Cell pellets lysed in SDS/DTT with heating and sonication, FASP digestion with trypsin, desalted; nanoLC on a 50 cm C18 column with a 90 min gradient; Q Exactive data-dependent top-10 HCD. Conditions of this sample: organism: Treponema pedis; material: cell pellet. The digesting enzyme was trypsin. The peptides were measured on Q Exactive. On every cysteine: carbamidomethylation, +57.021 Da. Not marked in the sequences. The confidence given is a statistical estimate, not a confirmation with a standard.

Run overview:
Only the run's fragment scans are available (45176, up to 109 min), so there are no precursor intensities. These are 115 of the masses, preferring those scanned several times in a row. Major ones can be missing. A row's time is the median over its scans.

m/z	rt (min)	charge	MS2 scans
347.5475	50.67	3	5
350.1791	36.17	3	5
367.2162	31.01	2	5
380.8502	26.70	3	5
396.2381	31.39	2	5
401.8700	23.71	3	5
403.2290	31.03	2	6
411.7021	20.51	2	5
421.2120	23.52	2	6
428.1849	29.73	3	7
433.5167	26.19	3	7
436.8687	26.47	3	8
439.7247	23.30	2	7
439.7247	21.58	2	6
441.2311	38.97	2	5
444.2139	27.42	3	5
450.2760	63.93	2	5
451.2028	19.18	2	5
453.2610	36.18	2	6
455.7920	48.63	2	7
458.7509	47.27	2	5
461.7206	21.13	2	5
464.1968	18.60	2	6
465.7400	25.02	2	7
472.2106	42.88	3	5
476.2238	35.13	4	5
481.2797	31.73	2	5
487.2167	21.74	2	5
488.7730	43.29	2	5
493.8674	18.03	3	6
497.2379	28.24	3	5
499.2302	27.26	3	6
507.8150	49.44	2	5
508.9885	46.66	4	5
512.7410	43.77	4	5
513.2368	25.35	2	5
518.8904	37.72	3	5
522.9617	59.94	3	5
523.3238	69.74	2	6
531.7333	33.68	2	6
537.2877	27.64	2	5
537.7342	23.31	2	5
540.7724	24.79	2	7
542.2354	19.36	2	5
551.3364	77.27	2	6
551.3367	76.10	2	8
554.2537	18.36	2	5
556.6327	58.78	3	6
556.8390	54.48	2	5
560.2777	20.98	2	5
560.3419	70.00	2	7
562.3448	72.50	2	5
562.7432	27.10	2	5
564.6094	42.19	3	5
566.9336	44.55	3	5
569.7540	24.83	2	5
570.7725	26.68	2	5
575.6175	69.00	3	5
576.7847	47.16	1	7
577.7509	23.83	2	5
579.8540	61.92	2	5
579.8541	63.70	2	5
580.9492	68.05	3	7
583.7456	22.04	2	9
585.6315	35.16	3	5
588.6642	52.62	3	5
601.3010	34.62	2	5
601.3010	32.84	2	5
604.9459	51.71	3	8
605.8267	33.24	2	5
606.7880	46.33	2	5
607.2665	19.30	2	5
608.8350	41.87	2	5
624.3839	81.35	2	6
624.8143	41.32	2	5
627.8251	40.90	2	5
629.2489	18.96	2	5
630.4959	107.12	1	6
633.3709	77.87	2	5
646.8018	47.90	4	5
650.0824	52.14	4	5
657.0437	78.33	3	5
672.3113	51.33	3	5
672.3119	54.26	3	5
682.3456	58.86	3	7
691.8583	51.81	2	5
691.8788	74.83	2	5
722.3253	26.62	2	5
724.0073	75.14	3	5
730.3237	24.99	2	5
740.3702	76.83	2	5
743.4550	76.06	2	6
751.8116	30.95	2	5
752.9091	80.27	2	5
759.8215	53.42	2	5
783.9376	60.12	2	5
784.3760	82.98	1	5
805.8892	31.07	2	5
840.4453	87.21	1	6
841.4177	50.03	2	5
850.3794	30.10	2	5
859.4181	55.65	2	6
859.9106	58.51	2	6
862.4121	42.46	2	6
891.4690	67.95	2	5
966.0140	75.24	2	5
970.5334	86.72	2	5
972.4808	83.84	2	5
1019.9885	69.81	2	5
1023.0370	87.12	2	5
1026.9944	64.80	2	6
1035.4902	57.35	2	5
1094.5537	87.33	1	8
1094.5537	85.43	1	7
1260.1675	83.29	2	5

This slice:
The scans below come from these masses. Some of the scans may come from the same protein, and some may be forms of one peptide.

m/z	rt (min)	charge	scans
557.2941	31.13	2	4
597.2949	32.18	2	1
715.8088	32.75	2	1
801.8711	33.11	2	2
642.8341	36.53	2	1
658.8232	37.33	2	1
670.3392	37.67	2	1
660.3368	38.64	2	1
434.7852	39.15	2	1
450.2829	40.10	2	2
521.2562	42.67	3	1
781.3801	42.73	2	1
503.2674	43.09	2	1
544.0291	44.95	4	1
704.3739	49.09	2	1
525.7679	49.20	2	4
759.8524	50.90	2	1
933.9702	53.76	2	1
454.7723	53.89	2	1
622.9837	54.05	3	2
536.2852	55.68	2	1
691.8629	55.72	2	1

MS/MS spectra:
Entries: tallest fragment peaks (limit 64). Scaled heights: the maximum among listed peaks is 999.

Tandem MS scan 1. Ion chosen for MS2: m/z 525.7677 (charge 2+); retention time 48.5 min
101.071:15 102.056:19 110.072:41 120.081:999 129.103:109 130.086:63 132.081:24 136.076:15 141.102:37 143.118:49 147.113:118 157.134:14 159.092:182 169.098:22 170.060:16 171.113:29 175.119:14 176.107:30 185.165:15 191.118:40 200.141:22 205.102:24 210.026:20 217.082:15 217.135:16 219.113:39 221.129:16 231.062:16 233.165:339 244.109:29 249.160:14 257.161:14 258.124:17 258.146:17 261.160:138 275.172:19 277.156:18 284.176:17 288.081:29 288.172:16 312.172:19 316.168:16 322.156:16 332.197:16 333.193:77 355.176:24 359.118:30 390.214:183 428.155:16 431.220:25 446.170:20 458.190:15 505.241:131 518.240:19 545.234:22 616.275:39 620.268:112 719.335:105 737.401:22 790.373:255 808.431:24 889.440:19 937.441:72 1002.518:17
What each peak is: imm F (120.08); a2 (233.17); y7 (790.37); y3 (390.21); imm W (159.09); b2 (261.16); y4 (505.24); y1 (147.11); y5 (620.27); y1-H2O (129.10); y6 (719.34); y2 (333.19); y8 (937.44); y1-NH3 (130.09); AV-CO internal (143.12); FA-CO internal (191.12); FA internal (219.11); DDG internal (288.08); GW internal (244.11); AV internal (171.11); b3 (332.20); y2-NH3 (316.17); DD internal (231.06)
First choice: LFAVDDGWK [very high, 99%]
Protein: SirA-like domain-containing protein (TPE_0930, S6A3C0, Treponema pedis)

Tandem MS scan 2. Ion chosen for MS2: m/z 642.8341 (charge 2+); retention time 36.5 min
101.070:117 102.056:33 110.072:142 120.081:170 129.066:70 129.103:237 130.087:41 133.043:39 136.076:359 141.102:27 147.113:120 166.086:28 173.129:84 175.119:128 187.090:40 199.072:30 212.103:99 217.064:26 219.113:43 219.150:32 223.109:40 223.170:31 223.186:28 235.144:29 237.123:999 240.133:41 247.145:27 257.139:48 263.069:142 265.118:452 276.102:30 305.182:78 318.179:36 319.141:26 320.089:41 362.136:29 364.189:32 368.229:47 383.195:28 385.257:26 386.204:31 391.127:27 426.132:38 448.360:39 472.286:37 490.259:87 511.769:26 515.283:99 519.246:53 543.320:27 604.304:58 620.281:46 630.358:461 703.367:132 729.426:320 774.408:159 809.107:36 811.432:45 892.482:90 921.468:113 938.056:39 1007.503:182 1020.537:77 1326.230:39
What each peak is: a2 (237.12); b2 (265.12); imm Y (136.08); y1-H2O (129.10); imm F (120.08); y8 (774.41); y7 (703.37); y1 (147.11); imm Q (101.07); y9 (921.47); y5 (490.26); y3 (305.18); y10 (1020.54); y6 (604.30); FA internal (219.11); y1-NH3 (130.09); VFA internal (318.18); VF-CO internal (219.15); b3 (364.19); VF internal (247.15)
First choice: TYVFAVNGQTGK [very high, 99%]
Protein: Uncharacterized protein (TPE_0012, S5ZR58, Treponema pedis)

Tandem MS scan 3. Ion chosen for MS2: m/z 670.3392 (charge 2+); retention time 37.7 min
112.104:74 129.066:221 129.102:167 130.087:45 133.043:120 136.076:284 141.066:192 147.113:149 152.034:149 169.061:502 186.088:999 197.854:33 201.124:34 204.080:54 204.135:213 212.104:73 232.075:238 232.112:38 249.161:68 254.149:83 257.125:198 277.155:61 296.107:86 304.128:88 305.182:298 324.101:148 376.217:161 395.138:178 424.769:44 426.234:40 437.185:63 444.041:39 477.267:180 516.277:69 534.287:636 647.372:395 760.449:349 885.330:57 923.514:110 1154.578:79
What each peak is: b2 (186.09); y6 (534.29); b2-NH3 (169.06); y7 (647.37); y8 (760.45); y3 (305.18); imm Y (136.08); AC internal (232.08); y2 (204.14); b3 (257.13); y5 (477.27); ACY internal (395.14); y1-H2O (129.10); y4 (376.22); y1 (147.11); CY internal (324.10); imm C(cam) (133.04); y9 (923.51); CY-CO internal (296.11); y11 (1154.58); y6-H2O (516.28); YL-CO internal (249.16); CYL internal (437.19); YL internal (277.16); AC-CO internal (204.08); y1-NH3 (130.09)
First choice: GQACYLIGTATGK [very high, 99%]
Protein: Uncharacterized protein (TPE_2138, S5ZPS6, Treponema pedis)

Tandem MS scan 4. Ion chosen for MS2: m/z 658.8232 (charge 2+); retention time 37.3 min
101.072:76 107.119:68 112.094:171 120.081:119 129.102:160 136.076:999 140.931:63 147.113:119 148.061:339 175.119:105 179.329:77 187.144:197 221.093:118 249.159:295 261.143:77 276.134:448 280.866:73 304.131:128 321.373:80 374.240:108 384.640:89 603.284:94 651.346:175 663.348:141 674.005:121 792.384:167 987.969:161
What each peak is: imm Y (136.08); y1 (148.06); b7 (792.38); b6 (663.35); y2 (261.14); imm Q (101.07)
First choice: KSQGYVEYTIE [high, 90%]
Protein: Uncharacterized protein (TPE_2660, S5ZR32, Treponema pedis)

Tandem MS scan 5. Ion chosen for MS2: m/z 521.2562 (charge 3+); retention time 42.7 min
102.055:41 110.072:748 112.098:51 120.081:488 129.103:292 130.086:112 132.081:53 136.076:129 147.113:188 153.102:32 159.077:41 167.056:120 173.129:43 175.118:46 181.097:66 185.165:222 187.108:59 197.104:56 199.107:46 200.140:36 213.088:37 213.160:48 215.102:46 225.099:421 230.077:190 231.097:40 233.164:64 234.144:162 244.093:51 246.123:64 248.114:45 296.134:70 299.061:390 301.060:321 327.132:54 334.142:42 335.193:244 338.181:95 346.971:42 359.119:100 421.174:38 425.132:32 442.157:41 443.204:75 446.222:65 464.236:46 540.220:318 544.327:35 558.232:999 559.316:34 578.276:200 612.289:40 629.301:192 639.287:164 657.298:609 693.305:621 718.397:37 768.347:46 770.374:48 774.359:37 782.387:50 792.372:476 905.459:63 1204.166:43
What each peak is: b5 (558.23); imm H (110.07); y6 (693.31); b6 (657.30); imm F (120.08); y7 (792.37); b2 (225.10); b5-H2O (540.22); y1-H2O (129.10); y3 (335.19); VL-CO internal (185.17); y5 (578.28); a6 (629.30); DN internal (230.08); y1 (147.11); b6-H2O (639.29); y2 (234.14); y1-NH3 (130.09); DNE internal (359.12); b4 (443.20); b3 (296.13); y4-H2O (446.22); y8 (905.46); DV-CO internal (187.11); a2 (197.10); NE internal (244.09); b7 (770.37); VL internal (213.16); DV internal (215.10); y4 (464.24); AFD internal (334.14); imm E (102.06); SA internal (159.08); ET internal (231.10); SAFD internal (421.17); ET-H2O internal (213.09); y7-H2O (774.36)
First choice: HSAFDVLVDNETSK [very high, 99%]
Protein: SirA-like domain-containing protein (TPE_0930, S6A3C0, Treponema pedis)

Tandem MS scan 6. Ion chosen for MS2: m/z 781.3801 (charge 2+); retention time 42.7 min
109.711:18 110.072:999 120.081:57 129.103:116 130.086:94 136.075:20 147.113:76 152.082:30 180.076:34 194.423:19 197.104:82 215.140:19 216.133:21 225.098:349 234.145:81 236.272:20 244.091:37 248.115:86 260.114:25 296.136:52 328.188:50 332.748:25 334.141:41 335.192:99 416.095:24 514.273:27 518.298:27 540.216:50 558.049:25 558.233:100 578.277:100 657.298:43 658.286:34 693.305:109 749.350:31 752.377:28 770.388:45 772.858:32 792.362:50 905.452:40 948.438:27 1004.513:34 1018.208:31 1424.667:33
The same neutral mass as scan 5, in a different charge state and at about the same time. Shared peaks include that scan's b7, y1, y2, y3, y5, y6, y7 and y8.
What each peak is: imm H (110.07); b2 (225.10); y1-H2O (129.10); y6 (693.31); y5 (578.28); b5 (558.23); y3 (335.19); y1-NH3 (130.09); a2 (197.10); y2 (234.15); y1 (147.11); imm F (120.08); b3 (296.14); DVL internal (328.19); y7 (792.36); b5-H2O (540.22); b7 (770.39); b6 (657.30); AFD internal (334.14); y8 (905.45); NE internal (244.09); y9 (1004.51); y13 (1424.67); parent-NH3^2 (772.86); b7-H2O (752.38); y2-H2O (216.13)
First choice: HSAFDVLVDNETSK [very high, 99%]
Protein: SirA-like domain-containing protein (TPE_0930, S6A3C0, Treponema pedis)

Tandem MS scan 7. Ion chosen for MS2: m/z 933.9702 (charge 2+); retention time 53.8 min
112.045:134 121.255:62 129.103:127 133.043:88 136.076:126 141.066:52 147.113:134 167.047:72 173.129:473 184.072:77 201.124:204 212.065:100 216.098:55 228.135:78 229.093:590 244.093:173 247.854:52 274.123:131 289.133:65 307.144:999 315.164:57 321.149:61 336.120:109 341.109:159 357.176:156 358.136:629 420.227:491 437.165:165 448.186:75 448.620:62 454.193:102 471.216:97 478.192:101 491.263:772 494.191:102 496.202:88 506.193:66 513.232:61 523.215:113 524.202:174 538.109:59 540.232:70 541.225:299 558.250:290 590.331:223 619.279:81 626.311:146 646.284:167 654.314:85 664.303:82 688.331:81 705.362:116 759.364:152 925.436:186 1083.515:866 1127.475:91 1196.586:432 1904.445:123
What each peak is: y2 (307.14); y10 (1083.52); y4 (491.26); NNE internal (358.14); NN internal (229.09); y3 (420.23); a2 (173.13); y11 (1196.59); b5-NH3 (541.23); b5 (558.25); y5 (590.33); b2 (201.12); y8 (925.44); NE internal (244.09); TGYD internal (437.17); NEL internal (357.18); y1 (147.11); LC internal (274.12); y1-H2O (129.10); imm Y (136.08); y6 (705.36); GYD internal (336.12); LNNE internal (471.22); imm C(cam) (133.04); b6-NH3 (654.31); y6-NH3 (688.33); LN internal (228.14); b5-H2O (540.23); y2-H2O (289.13); b3 (315.16); GTG internal (216.10)
First choice: SLNNELIGTGYDVALCK [very high, 99%]
Protein: Uncharacterized protein (TPE_2660, S5ZR32, Treponema pedis)

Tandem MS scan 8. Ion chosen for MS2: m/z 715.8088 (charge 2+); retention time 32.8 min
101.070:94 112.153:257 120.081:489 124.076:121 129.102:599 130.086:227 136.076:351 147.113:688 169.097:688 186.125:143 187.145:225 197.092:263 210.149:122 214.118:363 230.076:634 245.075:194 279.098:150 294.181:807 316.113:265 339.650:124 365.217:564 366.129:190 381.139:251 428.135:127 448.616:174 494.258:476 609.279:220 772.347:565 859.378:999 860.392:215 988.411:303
What each peak is: y7 (859.38); y2 (294.18); y1 (147.11); ND internal (230.08); y1-H2O (129.10); y6 (772.35); y3 (365.22); imm F (120.08); y4 (494.26); b2 (214.12); imm Y (136.08); y8 (988.41); DEA internal (316.11); b2-NH3 (197.09); y1-NH3 (130.09); y5 (609.28); DE internal (245.08); SYD internal (366.13); YD internal (279.10); a2 (186.13)
First choice: VNDNESYDEAFK [very high, 99%]
Protein: Uncharacterized protein (TPE_2138, S5ZPS6, Treponema pedis)

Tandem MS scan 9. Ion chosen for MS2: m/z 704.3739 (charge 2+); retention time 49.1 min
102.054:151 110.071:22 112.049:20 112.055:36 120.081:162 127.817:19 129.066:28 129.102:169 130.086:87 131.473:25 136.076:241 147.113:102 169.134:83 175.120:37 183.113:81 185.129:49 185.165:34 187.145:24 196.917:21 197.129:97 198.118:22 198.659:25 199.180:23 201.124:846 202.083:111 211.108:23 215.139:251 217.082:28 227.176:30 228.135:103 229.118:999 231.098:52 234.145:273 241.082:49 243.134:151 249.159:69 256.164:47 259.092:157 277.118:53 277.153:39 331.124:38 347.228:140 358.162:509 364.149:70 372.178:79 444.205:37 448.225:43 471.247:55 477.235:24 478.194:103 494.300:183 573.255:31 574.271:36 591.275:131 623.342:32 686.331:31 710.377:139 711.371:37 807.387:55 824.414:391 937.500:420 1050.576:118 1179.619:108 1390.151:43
What each peak is: b2 (229.12); a2 (201.12); b3 (358.16); y8 (937.50); y7 (824.41); y2 (234.15); EI-CO internal (215.14); y4 (494.30); y1-H2O (129.10); imm F (120.08); EE internal (259.09); EI internal (243.13); imm E (102.05); y3 (347.23); y6 (710.38); y9 (1050.58); NS internal (202.08); y10 (1179.62); IN internal (228.14); NSEF internal (478.19); y1 (147.11); y1-NH3 (130.09); EEI internal (372.18); SEF internal (364.15); b4 (471.25); y7-NH3 (807.39); EF internal (277.12); EE-CO internal (231.10); EE-H2O internal (241.08); NSE internal (331.12); y5 (623.34); II internal (227.18); SE internal (217.08); SEFL internal (477.24); II-CO internal (199.18); b2-H2O (211.11)
First choice: VEEIINSEFLSK [very high, 99%]
Protein: Uncharacterized protein (TPE_2138, S5ZPS6, Treponema pedis)

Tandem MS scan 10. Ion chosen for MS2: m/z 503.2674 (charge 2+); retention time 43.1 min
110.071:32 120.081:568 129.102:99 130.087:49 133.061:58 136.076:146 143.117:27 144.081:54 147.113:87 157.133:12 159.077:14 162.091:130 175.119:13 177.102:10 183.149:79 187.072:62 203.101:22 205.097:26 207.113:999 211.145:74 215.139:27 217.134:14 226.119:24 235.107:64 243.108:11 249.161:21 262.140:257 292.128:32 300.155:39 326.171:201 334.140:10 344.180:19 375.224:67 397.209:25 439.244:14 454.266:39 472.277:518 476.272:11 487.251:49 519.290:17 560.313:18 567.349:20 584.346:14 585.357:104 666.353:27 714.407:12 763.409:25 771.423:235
What each peak is: a2 (207.11); imm F (120.08); y4 (472.28); y2 (262.14); y7 (771.42); PLD internal (326.17); y5 (585.36); y1-H2O (129.10); y1 (147.11); LP-CO internal (183.15); LP internal (211.15); y3 (375.22); b2 (235.11); GE internal (187.07); y1-NH3 (130.09); y4-H2O (454.27); GEL internal (300.16); b3 (292.13); FG internal (205.10); GELP internal (397.21); y5-H2O (567.35); GE-CO internal (159.08); y6 (714.41); FG-CO internal (177.10); FGE internal (334.14)
First choice: SFGELPLDK [very high, 99%]
Protein: Uncharacterized protein (TPE_0012, S5ZR58, Treponema pedis)

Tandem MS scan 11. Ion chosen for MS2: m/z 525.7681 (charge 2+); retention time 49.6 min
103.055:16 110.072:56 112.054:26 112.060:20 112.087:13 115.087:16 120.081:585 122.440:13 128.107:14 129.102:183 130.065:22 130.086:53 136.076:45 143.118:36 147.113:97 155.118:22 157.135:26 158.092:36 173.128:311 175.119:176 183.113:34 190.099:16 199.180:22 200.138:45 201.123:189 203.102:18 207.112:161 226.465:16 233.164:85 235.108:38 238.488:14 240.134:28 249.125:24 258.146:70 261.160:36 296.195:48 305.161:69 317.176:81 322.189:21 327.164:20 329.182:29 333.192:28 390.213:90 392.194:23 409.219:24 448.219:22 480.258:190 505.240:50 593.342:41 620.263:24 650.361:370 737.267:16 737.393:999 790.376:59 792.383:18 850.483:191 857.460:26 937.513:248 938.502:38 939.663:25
The same precursor as scan 1. Recurring here: that scan's b2, y1, y2, y3, y4, y5 and y7.
What each peak is: imm F (120.08); y1-H2O (129.10); y1 (147.11); y3 (390.21); a2 (233.16); y7 (790.38); y1-NH3 (130.09); y4 (505.24); b2 (261.16); y2 (333.19); y5 (620.26)
First choice: LFAVDDGWK [very high, 99%]
Protein: SirA-like domain-containing protein (TPE_0930, S6A3C0, Treponema pedis)
Probably co-isolated: LSISGIASFR, 2+, precursor 525.80. Ions: y1 (175.12); b2 (201.12); y2 (322.19); y3 (409.22); y4 (480.26); y5 (593.34); y6 (650.36); y7 (737.39); y8 (850.48); y9 (937.51)

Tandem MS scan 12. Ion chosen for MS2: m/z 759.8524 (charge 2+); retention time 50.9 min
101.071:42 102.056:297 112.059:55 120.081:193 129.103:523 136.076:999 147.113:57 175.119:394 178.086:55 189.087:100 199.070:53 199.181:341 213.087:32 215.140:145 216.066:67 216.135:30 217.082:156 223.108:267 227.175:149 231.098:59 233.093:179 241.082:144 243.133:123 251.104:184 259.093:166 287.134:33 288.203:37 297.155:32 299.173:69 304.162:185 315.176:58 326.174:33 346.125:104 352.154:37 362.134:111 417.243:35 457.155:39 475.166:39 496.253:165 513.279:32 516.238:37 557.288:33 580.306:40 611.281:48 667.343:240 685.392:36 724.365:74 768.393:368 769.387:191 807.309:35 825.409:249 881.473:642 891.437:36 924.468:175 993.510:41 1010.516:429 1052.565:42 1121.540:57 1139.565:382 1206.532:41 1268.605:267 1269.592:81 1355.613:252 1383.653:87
What each peak is: imm Y (136.08); y7 (881.47); y8 (1010.52); y1 (175.12); y9 (1139.57); y6 (768.39); imm E (102.06); a2 (223.11); y10 (1268.61); y11 (1355.61); y5 (667.34); y2 (304.16); b2 (251.10); b2-H2O (233.09); EE internal (259.09); SE internal (217.08); LT internal (215.14); EE-H2O internal (241.08); EL internal (243.13); b3-H2O (362.13); SEE internal (346.13); TS internal (189.09); EE-CO internal (231.10); y9-H2O (1121.54); SE-H2O internal (199.07); y4 (580.31); SEEE internal (475.17); a3 (352.15); y3 (417.24); y2-NH3 (287.13)
First choice: YSEEELTSYLER [very high, 99%]
Protein: Uncharacterized protein (TPE_0012, S5ZR58, Treponema pedis)
Probably co-isolated: LIADKLEIDESKVTLDSSFR, 3+, precursor 760.41. Ions: b2 (227.18); y4 (496.25); y5 (611.28); y6 (724.37); y7 (825.41)

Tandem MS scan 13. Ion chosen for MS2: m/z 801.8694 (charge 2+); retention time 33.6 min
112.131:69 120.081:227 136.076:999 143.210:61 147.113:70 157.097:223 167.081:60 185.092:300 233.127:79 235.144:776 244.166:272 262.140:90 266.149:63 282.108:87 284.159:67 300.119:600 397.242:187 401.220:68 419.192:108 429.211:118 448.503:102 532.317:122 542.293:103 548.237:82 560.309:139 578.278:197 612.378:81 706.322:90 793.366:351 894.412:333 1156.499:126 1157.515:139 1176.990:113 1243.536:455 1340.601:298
What each peak is: imm Y (136.08); a2 (235.14); PSD internal (300.12); y11 (1243.54); y7 (793.37); y8 (894.41); PS internal (185.09); y12 (1340.60); imm F (120.08); PS-CO internal (157.10); y5 (578.28); y10 (1156.50); b4-H2O (429.21); y2 (262.14); PSD-H2O internal (282.11); PSDFT internal (548.24); y1 (147.11); VPS internal (284.16); VPS-H2O internal (266.15); PS-H2O internal (167.08)
First choice: YVPSDFTSQSTQDK [very high, 99%]
Protein: Uncharacterized protein (TPE_0012, S5ZR58, Treponema pedis)

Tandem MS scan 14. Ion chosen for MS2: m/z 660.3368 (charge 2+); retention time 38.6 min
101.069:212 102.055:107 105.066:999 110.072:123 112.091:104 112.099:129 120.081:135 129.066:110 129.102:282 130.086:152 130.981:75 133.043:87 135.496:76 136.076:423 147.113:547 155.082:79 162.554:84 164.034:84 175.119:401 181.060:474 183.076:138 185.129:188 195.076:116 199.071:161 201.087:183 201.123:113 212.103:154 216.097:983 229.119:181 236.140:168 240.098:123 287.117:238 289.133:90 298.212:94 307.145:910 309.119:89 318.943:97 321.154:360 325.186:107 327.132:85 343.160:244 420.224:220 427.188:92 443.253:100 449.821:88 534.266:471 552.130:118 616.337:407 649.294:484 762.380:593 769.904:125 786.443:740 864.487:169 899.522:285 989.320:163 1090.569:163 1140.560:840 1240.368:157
What each peak is: b2 (216.10); y2 (307.15); y6 (762.38); y1 (147.11); y5 (649.29); y4 (534.27); y1-H2O (129.10); IDN internal (343.16); y3 (420.22); b2-NH3 (199.07); y1-NH3 (130.09); b4-H2O (427.19); y2-H2O (289.13); imm C(cam) (133.04); b3-NH3 (327.13)
First choice: SQQTLIDNLCK [very high, 99%]
Protein: Uncharacterized protein (TPE_2522, S6A957, Treponema pedis)

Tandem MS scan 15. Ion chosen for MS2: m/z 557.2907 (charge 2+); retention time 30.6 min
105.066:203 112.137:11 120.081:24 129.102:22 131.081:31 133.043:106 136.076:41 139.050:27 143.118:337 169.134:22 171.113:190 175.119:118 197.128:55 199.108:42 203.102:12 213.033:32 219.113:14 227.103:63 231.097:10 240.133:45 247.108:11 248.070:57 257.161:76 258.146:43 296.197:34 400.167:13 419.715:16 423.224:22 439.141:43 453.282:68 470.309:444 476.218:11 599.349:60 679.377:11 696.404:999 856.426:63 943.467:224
What each peak is: y6 (696.40); y4 (470.31); a2 (143.12); y8 (943.47); b2 (171.11); y1 (175.12); imm C(cam) (133.04); y2-NH3 (257.16); y4-NH3 (453.28); PE internal (227.10); y5 (599.35); SC internal (248.07); PV internal (197.13); b3-H2O (240.13); b3 (258.15); PE-CO internal (199.11); PVV internal (296.20); PEPV internal (423.22); PV-CO internal (169.13); y7-H2O^2 (419.72); b4-H2O (400.17); y6-NH3 (679.38)
First choice: GLSCPEPVVR [very high, 99%]
Protein: SirA-like domain-containing protein (TPE_0930, S6A3C0, Treponema pedis)

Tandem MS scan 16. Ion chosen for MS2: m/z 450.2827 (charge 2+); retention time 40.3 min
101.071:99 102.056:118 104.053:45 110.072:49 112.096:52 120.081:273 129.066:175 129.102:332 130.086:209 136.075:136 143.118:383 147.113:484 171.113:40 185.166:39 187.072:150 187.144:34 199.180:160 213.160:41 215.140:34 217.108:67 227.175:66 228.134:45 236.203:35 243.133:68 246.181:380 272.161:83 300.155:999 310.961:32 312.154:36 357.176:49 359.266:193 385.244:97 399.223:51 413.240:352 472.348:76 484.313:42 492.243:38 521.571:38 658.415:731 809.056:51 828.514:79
What each peak is: IGE internal (300.16); y6 (658.42); y1 (147.11); y2 (246.18); IGEI internal (413.24); y1-H2O (129.10); y1-NH3 (130.09); y3 (359.27); b2 (129.07); imm E (102.06); a2 (101.07); y8 (828.51); y4 (472.35); GIGE internal (357.18); GIG internal (228.13)
First choice: AGIGEIIVK [very high, 99%]
Protein: Uncharacterized protein (TPE_2660, S5ZR32, Treponema pedis)

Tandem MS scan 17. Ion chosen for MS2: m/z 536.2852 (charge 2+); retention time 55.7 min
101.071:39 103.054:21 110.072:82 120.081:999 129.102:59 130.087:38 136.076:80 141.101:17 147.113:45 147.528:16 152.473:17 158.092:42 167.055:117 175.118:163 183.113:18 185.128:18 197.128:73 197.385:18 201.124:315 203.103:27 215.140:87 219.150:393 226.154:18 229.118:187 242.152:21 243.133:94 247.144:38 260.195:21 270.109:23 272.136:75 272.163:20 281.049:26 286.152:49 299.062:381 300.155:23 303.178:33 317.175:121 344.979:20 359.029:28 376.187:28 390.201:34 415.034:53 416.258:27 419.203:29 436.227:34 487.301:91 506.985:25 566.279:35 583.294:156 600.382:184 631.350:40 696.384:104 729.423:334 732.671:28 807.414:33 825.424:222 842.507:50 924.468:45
What each peak is: imm F (120.08); a2 (219.15); y6 (825.42); y1 (175.12); y4 (583.29); y5 (696.38); EI internal (243.13); EI-CO internal (215.14); y2-NH3 (272.14); y1-NH3 (158.09); b2 (247.14); y4-NH3 (566.28); EIF internal (390.20); y3 (436.23); y6-H2O (807.41); y3-NH3 (419.20); b3 (376.19)
First choice: FVEIFFNR [very high, 99%]
Protein: Uncharacterized protein (TPE_2522, S6A957, Treponema pedis)
Probably co-isolated: DLIEIAIQR, 2+, precursor 535.82. Ions: b2 (229.12); y2 (303.18); y3 (416.26); y4 (487.30); y5 (600.38); y6 (729.42); y7 (842.51)

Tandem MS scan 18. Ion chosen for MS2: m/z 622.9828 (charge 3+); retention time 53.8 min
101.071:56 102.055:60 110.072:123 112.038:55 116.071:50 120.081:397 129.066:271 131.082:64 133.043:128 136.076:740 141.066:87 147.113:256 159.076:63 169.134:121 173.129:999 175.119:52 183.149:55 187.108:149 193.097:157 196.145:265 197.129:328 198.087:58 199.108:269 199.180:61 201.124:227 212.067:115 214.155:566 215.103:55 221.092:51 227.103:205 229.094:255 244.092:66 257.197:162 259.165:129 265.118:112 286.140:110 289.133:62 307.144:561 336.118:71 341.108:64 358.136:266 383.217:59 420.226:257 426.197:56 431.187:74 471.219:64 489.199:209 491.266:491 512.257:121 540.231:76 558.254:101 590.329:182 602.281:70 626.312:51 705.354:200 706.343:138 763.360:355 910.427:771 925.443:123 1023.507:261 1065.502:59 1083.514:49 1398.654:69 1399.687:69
The same neutral mass as scan 7, at another charge and at about the same time. Shared peaks include that scan's y1, y2, y3, y4, y5, y6, y8 and y10.
What each peak is: a2 (173.13); imm Y (136.08); y2 (307.14); y4 (491.27); NNE internal (358.14); y3 (420.23); y1 (147.11); b2 (201.12); y6 (705.35); y5 (590.33); imm C(cam) (133.04); y8 (925.44); DVA internal (286.14); b5 (558.25); GYD internal (336.12); LNNE internal (471.22); y2-H2O (289.13); imm E (102.06); y10-H2O (1065.50); y7-NH3^2 (426.20); y10 (1083.51)
First choice: SLNNELIGTGYDVALCK [very high, 99%]
Protein: Uncharacterized protein (TPE_2660, S5ZR32, Treponema pedis)
Probably co-isolated: QIPEFDLIFGGHEHAR, 3+, precursor 622.65. Ions: y1 (175.12); y3 (383.22); y4 (512.26); y6 (706.34); y7 (763.36); y8 (910.43); y9 (1023.51)

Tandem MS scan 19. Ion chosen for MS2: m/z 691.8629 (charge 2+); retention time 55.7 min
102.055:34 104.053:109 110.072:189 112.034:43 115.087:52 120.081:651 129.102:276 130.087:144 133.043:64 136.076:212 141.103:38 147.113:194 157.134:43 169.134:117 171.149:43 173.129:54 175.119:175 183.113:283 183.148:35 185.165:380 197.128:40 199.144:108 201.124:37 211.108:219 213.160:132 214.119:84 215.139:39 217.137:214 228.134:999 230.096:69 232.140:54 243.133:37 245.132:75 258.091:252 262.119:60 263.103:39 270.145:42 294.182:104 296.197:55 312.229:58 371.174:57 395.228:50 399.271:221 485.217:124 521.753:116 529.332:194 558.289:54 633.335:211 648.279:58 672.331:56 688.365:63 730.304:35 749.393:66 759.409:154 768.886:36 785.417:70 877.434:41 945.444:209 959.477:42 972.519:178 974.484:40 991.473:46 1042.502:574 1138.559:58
What each peak is: b2 (228.13); imm F (120.08); y8 (1042.50); y1-H2O (129.10); PC internal (258.09); b2-NH3 (211.11); imm Y (136.08); y7 (945.44); y1 (147.11); y1-NH3 (130.09); NLPC internal (485.22); y8^2 (521.75); y2 (294.18); y6 (785.42); PC-CO internal (230.10); imm C(cam) (133.04); y9-NH3 (1138.56); PCINY internal (648.28); LPC internal (371.17); y5 (672.33); y4 (558.29); y3 (395.23)
First choice: LNLPCINYTFK [very high, 99%]
Protein: Cytidylate kinase (cmk, S6A0E1, Treponema pedis)

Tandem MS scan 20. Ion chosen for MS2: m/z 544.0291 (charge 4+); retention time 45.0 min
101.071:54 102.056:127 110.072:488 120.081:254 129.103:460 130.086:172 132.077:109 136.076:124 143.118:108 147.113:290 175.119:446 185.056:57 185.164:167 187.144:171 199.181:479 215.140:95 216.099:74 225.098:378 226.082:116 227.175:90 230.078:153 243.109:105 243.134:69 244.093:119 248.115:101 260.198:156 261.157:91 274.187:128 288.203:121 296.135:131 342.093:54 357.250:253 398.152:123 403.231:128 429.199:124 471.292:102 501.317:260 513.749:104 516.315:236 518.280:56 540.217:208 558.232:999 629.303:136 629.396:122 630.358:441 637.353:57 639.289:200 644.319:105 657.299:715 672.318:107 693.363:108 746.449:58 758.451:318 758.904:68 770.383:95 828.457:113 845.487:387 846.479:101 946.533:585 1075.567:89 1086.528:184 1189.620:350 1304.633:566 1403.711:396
Relative to scan 5, this peptide measures about 611.34 Da heavier. Recurring here: scan 5's b2, b3, b5, b6 and b7. Moved by the same mass: that scan's y1 to 758.45 (y6 here), y2 to 845.49 (y7 here), y3 to 946.53 (y8 here), y4 to 1075.57 (y9 here), y5 to 1189.62 (y10 here).
What each peak is: b5 (558.23); b6 (657.30); y8 (946.53); y11 (1304.63); imm H (110.07); y1 (175.12); y5 (630.36); y12 (1403.71); y7 (845.49); b2 (225.10); y10 (1189.62); y6 (758.45); y4 (501.32); imm F (120.08); b5-H2O (540.22); b6-H2O (639.29); DN internal (230.08); b17^3 (629.30); b3 (296.14); imm E (102.06); y2 (288.20); NE internal (244.09); NE-H2O internal (226.08); y7-NH3 (828.46); y12-H2O^2 (693.36); y11-NH3^2 (644.32); b7 (770.38); y9 (1075.57); NE-CO internal (216.10); y13^2 (758.90)
First choice: HSAFDVLVDNETSKENVIR [very high, 99%]
Protein: SirA-like domain-containing protein (TPE_0930, S6A3C0, Treponema pedis)

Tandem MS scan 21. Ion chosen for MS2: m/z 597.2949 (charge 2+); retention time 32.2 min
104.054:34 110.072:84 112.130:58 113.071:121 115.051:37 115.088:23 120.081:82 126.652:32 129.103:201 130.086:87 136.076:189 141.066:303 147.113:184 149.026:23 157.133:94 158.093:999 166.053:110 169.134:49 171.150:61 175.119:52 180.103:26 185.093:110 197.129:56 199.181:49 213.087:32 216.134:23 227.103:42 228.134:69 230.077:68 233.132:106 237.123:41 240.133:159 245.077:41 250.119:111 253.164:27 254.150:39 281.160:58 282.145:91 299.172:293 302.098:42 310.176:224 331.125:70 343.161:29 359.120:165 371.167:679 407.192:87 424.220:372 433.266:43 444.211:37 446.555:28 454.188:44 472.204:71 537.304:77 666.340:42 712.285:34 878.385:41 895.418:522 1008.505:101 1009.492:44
What each peak is: a2 (158.09); y8 (895.42); y3 (424.22); b3 (299.17); y2 (310.18); y1-H2O (129.10); imm Y (136.08); y1 (147.11); GGDE internal (359.12); y9 (1008.51); b3-NH3 (282.15); y3-NH3 (407.19); y1-NH3 (130.09); y4 (537.30); DEIN internal (472.20); IN internal (228.13); GGD internal (230.08); b3-H2O (281.16); GDE internal (302.10); y5 (666.34); DE internal (245.08); y8-NH3 (878.39); GG internal (115.05); LGGD internal (343.16)
First choice: NALGGDEINYK [very high, 99%]
Protein: Uncharacterized protein (TPE_2660, S5ZR32, Treponema pedis)

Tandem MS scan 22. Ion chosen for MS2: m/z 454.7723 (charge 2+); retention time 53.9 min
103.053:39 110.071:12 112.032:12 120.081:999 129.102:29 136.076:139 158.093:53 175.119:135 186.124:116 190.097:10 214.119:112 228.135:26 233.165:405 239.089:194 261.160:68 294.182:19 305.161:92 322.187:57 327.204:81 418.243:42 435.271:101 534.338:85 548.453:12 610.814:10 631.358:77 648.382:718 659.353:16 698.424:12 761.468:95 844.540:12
What each peak is: imm F (120.08); y5 (648.38); a2 (233.17); y1 (175.12); NV-CO internal (186.12); NV internal (214.12); y3 (435.27); y6 (761.47); y2-NH3 (305.16); y4 (534.34); INV internal (327.20); y5-NH3 (631.36); b2 (261.16); y2 (322.19); y1-NH3 (158.09); y3-NH3 (418.24); IN internal (228.14)
First choice: FINVLFR [very high, 99%]
Protein: Uncharacterized protein (TPE_2660, S5ZR32, Treponema pedis)

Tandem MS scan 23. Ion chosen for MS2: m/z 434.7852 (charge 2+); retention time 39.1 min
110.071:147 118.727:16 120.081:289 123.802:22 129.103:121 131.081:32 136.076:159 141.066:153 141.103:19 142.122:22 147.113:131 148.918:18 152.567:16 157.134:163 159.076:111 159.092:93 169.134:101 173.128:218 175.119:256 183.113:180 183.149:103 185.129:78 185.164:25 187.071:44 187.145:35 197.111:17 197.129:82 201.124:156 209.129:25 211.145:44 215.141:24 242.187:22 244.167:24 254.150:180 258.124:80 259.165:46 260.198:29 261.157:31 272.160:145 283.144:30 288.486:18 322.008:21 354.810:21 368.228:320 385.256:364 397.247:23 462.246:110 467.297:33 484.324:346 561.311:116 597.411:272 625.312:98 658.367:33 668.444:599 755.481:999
What each peak is: y7 (755.48); y6 (668.44); y3 (385.26); y4 (484.32); y3-NH3 (368.23); y5 (597.41); y1 (175.12); a2 (173.13); b2-H2O (183.11); b3-H2O (254.15); AI-CO internal (157.13); b2 (201.12); SA-H2O internal (141.07); b3 (272.16); SA internal (159.08); PI-CO internal (183.15); VP-CO internal (169.13); VP internal (197.13); AI internal (185.13); PI internal (211.15); y4-NH3 (467.30); SA-CO internal (131.08); a3 (244.17)
First choice: ISAIVPIR [low, 50%]; else LSAIVPIR [low, 50%]
Mass alone cannot separate the I and L versions.
Protein: Cytidylate kinase (cmk, A0AA87NSD3, Treponema medium)

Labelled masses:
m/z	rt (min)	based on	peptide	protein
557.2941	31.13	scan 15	GLSCPEPVVR	SirA-like domain-containing protein (S6A3C0)
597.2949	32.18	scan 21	NALGGDEINYK	Uncharacterized protein (S5ZR32)
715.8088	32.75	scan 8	VNDNESYDEAFK	Uncharacterized protein (S5ZPS6)
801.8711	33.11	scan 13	YVPSDFTSQSTQDK	Uncharacterized protein (S5ZR58)
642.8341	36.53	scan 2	TYVFAVNGQTGK	Uncharacterized protein (S5ZR58)
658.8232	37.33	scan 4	KSQGYVEYTIE	Uncharacterized protein (S5ZR32)
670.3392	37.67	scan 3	GQACYLIGTATGK	Uncharacterized protein (S5ZPS6)
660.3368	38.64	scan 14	SQQTLIDNLCK	Uncharacterized protein (S6A957)
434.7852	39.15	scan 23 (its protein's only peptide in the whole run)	ISAIVPIR (I or L uncertain)	cmk (rests on one peptide)
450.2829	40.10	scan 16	AGIGEIIVK	Uncharacterized protein (S5ZR32)
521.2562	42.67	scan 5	HSAFDVLVDNETSK	SirA-like domain-containing protein (S6A3C0)
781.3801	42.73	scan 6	HSAFDVLVDNETSK	SirA-like domain-containing protein (S6A3C0)
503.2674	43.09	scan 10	SFGELPLDK	Uncharacterized protein (S5ZR58)
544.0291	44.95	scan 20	HSAFDVLVDNETSKENVIR	SirA-like domain-containing protein (S6A3C0)
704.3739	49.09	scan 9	VEEIINSEFLSK	Uncharacterized protein (S5ZPS6)
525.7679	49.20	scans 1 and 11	LFAVDDGWK	SirA-like domain-containing protein (S6A3C0)
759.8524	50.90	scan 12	YSEEELTSYLER	Uncharacterized protein (S5ZR58)
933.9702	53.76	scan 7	SLNNELIGTGYDVALCK	Uncharacterized protein (S5ZR32)
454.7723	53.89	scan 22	FINVLFR	Uncharacterized protein (S5ZR32)
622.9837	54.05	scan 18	SLNNELIGTGYDVALCK	Uncharacterized protein (S5ZR32)
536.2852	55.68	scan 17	FVEIFFNR	Uncharacterized protein (S6A957)
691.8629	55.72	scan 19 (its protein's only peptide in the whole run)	LNLPCINYTFK	cmk (rests on one peptide)

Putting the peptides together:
- Scans 1, 5, 6, 11, 15 and 20: 4 peptides of SirA-like domain-containing protein (TPE_0930, S6A3C0, Treponema pedis). These scans cover residues 10-19, 27-45 and 56-64 of its 69 residues.
- Scans 2, 10, 12 and 13: 4 peptides of Uncharacterized protein (TPE_0012, S5ZR58, Treponema pedis). These scans cover residues 39-50, 138-151 and 310-330 of its 356 residues.
- Scans 3, 8 and 9: 3 peptides of Uncharacterized protein (TPE_2138, S5ZPS6, Treponema pedis). These scans cover residues 34-70 of its 164 residues.
- Scans 4, 7, 16, 18, 21 and 22: 5 peptides of Uncharacterized protein (TPE_2660, S5ZR32, Treponema pedis). These scans cover residues 7-13, 57-84 and 91-110 of its 110 residues.
- Scans 14 and 17: 2 peptides of Uncharacterized protein (TPE_2522, S6A957, Treponema pedis). These scans cover residues 26-33 and 77-87 of its 353 residues.